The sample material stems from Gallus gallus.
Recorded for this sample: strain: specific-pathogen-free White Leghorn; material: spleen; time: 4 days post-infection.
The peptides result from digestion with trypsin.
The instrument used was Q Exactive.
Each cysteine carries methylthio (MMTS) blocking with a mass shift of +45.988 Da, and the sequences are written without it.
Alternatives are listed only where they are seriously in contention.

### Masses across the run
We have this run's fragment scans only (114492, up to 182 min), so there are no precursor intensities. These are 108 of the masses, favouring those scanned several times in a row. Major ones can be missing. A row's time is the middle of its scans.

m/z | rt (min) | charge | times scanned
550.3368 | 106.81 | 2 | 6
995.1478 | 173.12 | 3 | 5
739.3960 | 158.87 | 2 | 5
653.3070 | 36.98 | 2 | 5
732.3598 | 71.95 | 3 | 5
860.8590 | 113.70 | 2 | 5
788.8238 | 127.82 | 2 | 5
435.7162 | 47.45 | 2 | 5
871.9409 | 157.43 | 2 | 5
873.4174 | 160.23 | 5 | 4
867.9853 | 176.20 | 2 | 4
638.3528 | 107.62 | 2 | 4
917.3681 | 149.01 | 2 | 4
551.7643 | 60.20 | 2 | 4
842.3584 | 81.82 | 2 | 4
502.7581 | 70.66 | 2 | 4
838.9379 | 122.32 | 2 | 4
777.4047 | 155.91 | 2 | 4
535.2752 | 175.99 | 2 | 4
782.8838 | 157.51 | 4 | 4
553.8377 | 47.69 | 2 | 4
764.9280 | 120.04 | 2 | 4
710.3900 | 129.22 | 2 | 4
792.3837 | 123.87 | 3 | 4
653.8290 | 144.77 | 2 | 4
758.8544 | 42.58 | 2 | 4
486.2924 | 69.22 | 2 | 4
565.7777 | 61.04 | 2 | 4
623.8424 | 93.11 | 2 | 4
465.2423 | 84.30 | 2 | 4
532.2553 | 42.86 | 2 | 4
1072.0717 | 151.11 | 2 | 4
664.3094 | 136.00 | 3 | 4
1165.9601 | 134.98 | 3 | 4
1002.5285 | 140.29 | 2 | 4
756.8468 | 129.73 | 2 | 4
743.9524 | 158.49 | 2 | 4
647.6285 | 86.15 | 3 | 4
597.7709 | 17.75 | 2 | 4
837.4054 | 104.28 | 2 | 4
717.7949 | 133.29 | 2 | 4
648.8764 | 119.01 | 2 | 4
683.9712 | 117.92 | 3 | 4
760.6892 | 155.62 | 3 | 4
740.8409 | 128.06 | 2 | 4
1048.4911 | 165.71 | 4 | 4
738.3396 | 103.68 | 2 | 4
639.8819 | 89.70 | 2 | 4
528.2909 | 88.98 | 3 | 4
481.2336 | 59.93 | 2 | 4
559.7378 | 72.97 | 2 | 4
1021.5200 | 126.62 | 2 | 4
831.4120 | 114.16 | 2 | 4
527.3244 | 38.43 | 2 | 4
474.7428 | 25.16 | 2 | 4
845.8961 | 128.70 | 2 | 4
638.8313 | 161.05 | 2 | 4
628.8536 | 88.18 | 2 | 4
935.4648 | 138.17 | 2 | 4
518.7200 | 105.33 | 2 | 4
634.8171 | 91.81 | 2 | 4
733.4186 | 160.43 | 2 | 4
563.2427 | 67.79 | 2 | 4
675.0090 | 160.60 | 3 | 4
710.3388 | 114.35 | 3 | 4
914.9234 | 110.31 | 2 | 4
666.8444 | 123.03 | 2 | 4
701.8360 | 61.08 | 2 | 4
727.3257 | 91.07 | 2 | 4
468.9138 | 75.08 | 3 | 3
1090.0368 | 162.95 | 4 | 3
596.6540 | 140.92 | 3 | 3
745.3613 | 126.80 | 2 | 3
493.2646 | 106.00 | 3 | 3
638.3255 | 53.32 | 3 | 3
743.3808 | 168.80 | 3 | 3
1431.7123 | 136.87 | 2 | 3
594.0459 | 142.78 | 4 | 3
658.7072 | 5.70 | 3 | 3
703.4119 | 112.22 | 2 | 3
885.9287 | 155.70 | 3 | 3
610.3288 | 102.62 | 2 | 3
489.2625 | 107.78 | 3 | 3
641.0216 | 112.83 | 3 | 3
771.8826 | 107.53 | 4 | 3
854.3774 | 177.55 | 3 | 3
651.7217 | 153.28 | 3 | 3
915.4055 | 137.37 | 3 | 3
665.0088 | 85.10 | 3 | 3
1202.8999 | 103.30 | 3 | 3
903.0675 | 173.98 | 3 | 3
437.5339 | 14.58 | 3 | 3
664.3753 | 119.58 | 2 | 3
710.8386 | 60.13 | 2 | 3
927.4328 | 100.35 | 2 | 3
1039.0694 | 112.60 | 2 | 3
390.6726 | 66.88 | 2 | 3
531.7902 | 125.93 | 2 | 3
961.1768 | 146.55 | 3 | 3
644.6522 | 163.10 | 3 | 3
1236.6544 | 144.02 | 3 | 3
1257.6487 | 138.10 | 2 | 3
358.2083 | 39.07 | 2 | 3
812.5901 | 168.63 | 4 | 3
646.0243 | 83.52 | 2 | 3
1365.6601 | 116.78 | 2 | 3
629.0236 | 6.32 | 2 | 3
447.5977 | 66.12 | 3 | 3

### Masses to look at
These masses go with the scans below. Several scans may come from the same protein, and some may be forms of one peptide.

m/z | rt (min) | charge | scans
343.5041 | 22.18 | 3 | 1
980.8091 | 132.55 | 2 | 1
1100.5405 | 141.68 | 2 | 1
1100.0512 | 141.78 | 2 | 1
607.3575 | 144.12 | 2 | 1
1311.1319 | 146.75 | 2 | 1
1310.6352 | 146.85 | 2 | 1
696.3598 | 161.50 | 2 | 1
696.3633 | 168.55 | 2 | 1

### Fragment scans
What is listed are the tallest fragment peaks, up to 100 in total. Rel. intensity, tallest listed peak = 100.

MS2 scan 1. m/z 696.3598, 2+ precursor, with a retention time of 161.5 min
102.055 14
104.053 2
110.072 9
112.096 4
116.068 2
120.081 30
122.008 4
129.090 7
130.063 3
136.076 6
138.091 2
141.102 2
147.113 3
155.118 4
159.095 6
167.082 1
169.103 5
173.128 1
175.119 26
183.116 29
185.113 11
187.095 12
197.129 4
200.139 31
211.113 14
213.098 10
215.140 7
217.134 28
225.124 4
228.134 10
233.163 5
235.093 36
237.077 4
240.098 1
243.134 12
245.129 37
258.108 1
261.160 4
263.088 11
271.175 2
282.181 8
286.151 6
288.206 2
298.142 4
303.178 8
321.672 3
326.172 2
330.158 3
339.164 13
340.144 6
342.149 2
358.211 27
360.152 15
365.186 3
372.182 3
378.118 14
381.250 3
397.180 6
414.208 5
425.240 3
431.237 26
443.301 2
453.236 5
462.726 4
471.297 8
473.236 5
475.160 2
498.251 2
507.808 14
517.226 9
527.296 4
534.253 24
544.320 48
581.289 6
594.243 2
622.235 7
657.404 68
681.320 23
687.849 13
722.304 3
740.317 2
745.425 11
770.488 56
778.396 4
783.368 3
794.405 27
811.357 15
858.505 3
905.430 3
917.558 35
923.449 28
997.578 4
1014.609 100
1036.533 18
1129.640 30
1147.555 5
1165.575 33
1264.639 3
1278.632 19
Sequences that fit:
1. ICDPFLLLQQR (99%)
Fragment ions: 120.081 [F immonium], 175.119 [y1], 217.134 [int. PF-CO], 233.163 [int. FL-CO], 235.093 [a2], 245.129 [int. PF], 261.160 [int. FL], 263.088 [b2], 286.151 [y2-NH3], 303.178 [y2], 358.211 [int. PFL], 360.152 [int. DPF], 378.118 [b3], 414.208 [y3-NH3], 431.237 [y3], 471.297 [int. PFLL], 473.236 [int. DPFL], 507.808 [y8++], 527.296 [y4-NH3], 544.320 [y4], 594.243 [a5], 622.235 [b5], 657.404 [y5], 687.849 [parent-NH3++], 770.488 [y6], 917.558 [y7], 997.578 [y8-NH3], 1014.609 [y8], 1129.640 [y9], 1278.632 [y10]
Further peaks fit a co-eluting peptide: QVELELFPCLR (2+, m/z 696.85): 228.134 [b2], 288.206 [y2], 534.253 [y4], 681.320 [y5], 794.405 [y6], 923.449 [y7], 1036.533 [y8], 1165.575 [y9], 1264.639 [y10]

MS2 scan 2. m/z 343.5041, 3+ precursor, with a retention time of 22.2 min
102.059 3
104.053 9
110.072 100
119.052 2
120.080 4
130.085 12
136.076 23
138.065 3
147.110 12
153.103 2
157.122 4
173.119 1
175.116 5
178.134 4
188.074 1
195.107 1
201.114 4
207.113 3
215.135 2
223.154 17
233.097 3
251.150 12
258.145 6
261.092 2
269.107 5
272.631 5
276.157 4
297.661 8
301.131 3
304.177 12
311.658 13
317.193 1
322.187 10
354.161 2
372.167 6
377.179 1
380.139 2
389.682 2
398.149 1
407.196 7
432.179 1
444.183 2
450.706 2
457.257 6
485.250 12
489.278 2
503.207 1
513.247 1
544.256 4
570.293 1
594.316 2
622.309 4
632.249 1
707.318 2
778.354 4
Sequences that fit:
1. HIAYHMEK (99%)
Fragment ions: 104.053 [M immonium], 110.072 [H immonium], 130.085 [y1-NH3], 136.076 [Y immonium], 223.154 [a2], 233.097 [int. ME-CO], 251.150 [b2], 258.145 [y2-H2O], 261.092 [int. ME], 269.107 [int. HM], 272.631 [y4++], 276.157 [y2], 301.131 [int. YH], 304.177 [b3-H2O], 311.658 [b5++], 322.187 [b3], 354.161 [y5++], 372.167 [int. AYH], 377.179 [b6++], 380.139 [int. HME-H2O], 389.682 [y6++], 398.149 [int. HME], 407.196 [y3], 457.257 [a4], 485.250 [b4], 503.207 [int. AYHM], 544.256 [y4], 594.316 [a5], 622.309 [b5], 707.318 [y5], 778.354 [y6]

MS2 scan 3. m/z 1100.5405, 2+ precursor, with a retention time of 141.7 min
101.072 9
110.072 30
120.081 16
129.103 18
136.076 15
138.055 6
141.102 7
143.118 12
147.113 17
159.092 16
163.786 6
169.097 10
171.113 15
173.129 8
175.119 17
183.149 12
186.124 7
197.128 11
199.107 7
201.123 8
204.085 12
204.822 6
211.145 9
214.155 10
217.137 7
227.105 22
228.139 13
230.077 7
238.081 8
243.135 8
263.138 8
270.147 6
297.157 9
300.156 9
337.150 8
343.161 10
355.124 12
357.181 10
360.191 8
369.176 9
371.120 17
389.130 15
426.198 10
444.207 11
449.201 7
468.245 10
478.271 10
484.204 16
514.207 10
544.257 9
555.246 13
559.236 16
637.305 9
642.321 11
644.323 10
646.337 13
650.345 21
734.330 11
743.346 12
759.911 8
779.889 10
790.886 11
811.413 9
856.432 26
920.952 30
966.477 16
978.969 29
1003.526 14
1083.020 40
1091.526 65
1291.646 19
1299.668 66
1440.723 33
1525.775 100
Sequences that fit:
1. AVEGSDLPEPAQGPVIIDCLK isolated at M+3 (90%)
Fragment ions: 101.072 [Q immonium], 129.103 [y1-H2O], 143.118 [a2], 147.113 [y1], 171.113 [b2], 297.157 [int. PAQ], 300.156 [b3], 357.181 [b4], 389.130 [int. EGSD], 426.198 [b5-H2O], 444.207 [b5], 559.236 [b6], 637.305 [y5], 650.345 [y12++], 811.413 [y15-NH3++], 920.952 [y17++], 1003.526 [y9], 1299.668 [y12], 1525.775 [y14]

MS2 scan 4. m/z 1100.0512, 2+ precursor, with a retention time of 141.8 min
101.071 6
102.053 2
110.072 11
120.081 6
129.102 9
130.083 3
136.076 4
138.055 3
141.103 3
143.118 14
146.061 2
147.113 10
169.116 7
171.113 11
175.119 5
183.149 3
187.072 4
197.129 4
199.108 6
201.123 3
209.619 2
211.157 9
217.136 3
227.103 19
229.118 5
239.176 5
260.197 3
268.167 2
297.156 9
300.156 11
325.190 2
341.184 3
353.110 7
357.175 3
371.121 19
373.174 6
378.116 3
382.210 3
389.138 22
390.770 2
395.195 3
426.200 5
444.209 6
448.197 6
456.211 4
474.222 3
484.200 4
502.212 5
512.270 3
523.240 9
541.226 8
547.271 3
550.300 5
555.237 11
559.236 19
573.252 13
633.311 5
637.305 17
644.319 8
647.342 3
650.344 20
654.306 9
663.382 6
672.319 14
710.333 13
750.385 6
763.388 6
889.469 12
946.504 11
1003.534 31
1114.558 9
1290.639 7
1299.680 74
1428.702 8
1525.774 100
Sequences that fit:
1. AVEGSDLPEPAQGPVIIDCLK isolated at M+2 (99%)
Fragment ions: 101.071 [Q immonium], 129.102 [y1-H2O], 143.118 [a2], 147.113 [y1], 171.113 [b2], 187.072 [int. EG], 197.129 [int. PV], 199.108 [int. PE-CO], 201.123 [int. VE-CO], 227.103 [int. PE], 229.118 [int. VE], 260.197 [y2], 297.156 [int. PAQ], 300.156 [b3], 357.175 [b4], 373.174 [int. VEGS], 378.116 [int. IDC], 382.210 [int. QGPV], 395.195 [int. PEPA], 426.200 [b5-H2O], 444.209 [b5], 541.226 [b6-H2O], 550.300 [int. PAQGPV], 559.236 [b6], 637.305 [y5], 650.344 [y12++], 654.306 [b7-H2O], 672.319 [b7], 750.385 [y6], 763.388 [y14++], 946.504 [y8], 1003.534 [y9], 1114.558 [y10-NH3], 1299.680 [y12], 1525.774 [y14]

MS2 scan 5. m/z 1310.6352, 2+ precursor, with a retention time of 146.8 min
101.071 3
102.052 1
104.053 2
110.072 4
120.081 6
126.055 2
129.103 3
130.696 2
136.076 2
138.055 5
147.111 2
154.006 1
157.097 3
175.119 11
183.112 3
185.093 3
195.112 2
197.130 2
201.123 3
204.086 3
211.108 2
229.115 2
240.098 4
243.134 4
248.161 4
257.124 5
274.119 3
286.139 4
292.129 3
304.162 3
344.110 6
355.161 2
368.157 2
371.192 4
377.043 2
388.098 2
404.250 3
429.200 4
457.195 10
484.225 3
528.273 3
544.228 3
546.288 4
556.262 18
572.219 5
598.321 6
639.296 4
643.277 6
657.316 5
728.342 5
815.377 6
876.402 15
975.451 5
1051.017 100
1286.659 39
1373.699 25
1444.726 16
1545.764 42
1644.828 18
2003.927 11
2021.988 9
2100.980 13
Sequences that fit:
1. EVGFSPPCLVTASPITVSNEELER (99%)
Fragment ions: 120.081 [F immonium], 129.103 [int. VG-CO], 157.097 [int. VG], 175.119 [y1], 185.093 [int. SP], 195.112 [int. PP], 201.123 [a2], 211.108 [b2-H2O], 229.115 [b2], 243.134 [int. EL], 274.119 [int. GFS-H2O], 286.139 [b3], 292.129 [int. GFS], 304.162 [y2], 344.110 [int. PPC], 457.195 [int. PPCL], 528.273 [y4-H2O], 546.288 [y4], 556.262 [int. PPCLV], 657.316 [y5-H2O], 876.402 [y7], 1051.017 [y19++], 1286.659 [y11], 1373.699 [y12], 1444.726 [y13], 1545.764 [y14], 1644.828 [y15]

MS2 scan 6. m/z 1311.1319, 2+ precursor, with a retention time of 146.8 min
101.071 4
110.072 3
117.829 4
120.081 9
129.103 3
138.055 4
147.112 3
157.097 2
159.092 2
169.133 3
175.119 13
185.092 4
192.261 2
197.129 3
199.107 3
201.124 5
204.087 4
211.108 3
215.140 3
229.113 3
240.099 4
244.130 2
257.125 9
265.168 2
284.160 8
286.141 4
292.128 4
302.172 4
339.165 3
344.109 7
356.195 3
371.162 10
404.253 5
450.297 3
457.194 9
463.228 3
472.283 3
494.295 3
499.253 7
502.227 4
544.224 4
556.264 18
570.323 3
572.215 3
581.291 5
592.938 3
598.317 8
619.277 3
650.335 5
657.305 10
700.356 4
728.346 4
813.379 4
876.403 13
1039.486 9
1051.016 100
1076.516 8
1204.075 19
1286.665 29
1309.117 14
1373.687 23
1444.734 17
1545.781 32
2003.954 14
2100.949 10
Sequences that fit:
1. EVGFSPPCLVTASPITVSNEELER isolated at M+1 (90%)
Fragment ions: 120.081 [F immonium], 129.103 [int. VG-CO], 157.097 [int. VG], 175.119 [y1], 185.092 [int. SP], 197.129 [int. IT-H2O], 201.124 [a2], 211.108 [b2-H2O], 215.140 [int. IT], 286.141 [b3], 292.128 [int. GFS], 344.109 [int. PPC], 457.194 [int. PPCL], 502.227 [b5-H2O], 556.264 [int. PPCLV], 657.305 [int. PPCLVT], 876.403 [y7], 1051.016 [y19++], 1076.516 [y9], 1286.665 [y11], 1373.687 [y12], 1444.734 [y13], 1545.781 [y14], 2003.954 [y18]

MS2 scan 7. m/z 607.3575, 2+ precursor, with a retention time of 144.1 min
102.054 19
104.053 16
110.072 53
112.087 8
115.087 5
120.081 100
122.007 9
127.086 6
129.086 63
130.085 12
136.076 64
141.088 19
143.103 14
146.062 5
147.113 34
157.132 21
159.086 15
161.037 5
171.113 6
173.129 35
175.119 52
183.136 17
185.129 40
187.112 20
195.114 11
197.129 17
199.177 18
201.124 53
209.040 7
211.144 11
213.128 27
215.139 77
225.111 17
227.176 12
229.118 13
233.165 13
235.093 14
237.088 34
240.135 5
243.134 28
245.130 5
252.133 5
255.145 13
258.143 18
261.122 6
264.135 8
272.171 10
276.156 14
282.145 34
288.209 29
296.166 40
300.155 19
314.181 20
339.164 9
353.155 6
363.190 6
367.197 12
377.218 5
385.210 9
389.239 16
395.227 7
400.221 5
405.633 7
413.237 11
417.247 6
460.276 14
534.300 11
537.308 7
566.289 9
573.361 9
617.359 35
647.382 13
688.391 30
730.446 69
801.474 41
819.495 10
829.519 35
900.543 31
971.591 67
Sequences that fit:
1. EIAAVLSLLER (90%)
Fragment ions: 102.054 [a1], 112.087 [R-NH3 immonium], 175.119 [y1], 215.139 [a2], 243.134 [b2], 367.197 [b4-H2O], 385.210 [b4], 400.221 [y3-NH3], 417.247 [y3], 617.359 [y5], 730.446 [y6], 829.519 [y7], 900.543 [y8], 971.591 [y9]

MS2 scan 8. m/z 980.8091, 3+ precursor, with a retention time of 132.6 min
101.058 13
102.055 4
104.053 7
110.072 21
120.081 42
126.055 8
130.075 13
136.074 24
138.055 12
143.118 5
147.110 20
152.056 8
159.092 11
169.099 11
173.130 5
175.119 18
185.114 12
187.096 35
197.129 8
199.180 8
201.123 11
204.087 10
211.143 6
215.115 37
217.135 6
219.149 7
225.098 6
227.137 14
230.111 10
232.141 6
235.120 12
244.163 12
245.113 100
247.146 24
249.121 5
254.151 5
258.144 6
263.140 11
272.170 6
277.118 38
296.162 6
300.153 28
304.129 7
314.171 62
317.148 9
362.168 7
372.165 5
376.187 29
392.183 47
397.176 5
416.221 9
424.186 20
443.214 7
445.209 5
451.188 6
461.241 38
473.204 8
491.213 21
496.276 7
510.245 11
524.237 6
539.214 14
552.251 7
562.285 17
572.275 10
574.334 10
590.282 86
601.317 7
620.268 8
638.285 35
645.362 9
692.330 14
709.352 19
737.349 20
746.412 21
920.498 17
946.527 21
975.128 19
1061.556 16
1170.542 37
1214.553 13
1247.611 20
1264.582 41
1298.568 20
Sequences that fit:
1. EGLLTSPHEIYDHSNWDSITAALSQR (90%)
Fragment ions: 102.055 [a1], 110.072 [H immonium], 136.074 [Y immonium], 159.092 [W immonium], 175.119 [y1], 187.096 [y3-NH3++], 300.153 [b3], 451.188 [int. SPHE], 496.276 [b5-H2O], 574.334 [y5], 601.317 [b6], 645.362 [y6], 746.412 [y7], 946.527 [y9], 975.128 [parent-NH3+++], 1061.556 [y10], 1170.542 [y20++], 1264.582 [y22++]

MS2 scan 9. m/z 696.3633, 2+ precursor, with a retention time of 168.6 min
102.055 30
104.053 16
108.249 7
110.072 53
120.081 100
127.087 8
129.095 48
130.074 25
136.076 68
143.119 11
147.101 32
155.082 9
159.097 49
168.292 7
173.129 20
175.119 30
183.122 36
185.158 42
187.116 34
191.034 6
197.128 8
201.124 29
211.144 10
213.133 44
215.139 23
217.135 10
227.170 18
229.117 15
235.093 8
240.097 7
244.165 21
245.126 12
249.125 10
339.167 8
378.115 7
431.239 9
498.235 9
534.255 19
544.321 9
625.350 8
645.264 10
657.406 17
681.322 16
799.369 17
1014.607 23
Same precursor as scan 1, but 7 min later. Recurring here: that scan's b3, y1, y3, y4, y5 and y8.
Sequences that fit:
1. ICDPFLLLQQR (95%)
Fragment ions: 120.081 [F immonium], 175.119 [y1], 235.093 [a2], 378.115 [b3], 431.239 [y3], 544.321 [y4], 657.406 [y5], 1014.607 [y8]

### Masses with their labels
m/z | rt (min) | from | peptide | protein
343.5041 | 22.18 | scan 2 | HIAYHMEK | AS3MT
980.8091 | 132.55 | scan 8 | EGLLTSPHEIYDHSNWDSITAALSQR | Gag polyprotein (A0A8V0XTM3)
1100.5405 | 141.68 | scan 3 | AVEGSDLPEPAQGPVIIDCLK isolated at M+3 | Gag polyprotein (A0A8V0XTM3)
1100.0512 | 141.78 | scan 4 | AVEGSDLPEPAQGPVIIDCLK isolated at M+2 | Gag polyprotein (A0A8V0XTM3)
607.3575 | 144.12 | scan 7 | EIAAVLSLLER | Gag polyprotein (A0A8V0XTM3)
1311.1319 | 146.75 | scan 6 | EVGFSPPCLVTASPITVSNEELER isolated at M+1 | AS3MT
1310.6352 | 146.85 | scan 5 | EVGFSPPCLVTASPITVSNEELER | AS3MT
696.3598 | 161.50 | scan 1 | ICDPFLLLQQR | AS3MT
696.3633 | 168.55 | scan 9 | ICDPFLLLQQR | AS3MT

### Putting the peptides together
- Scans 1, 2, 5, 6 and 9: 3 peptides of Arsenite methyltransferase (AS3MT, A0A8V0YYR3). These scans cover residues 264-271, 372-395 and 493-503 of its 522 residues.
- Scans 3, 4, 7 and 8: 3 peptides of Gag polyprotein (LOC112530621, A0A8V0XTM3). These scans cover residues 25-61 and 460-480 of its 622 residues.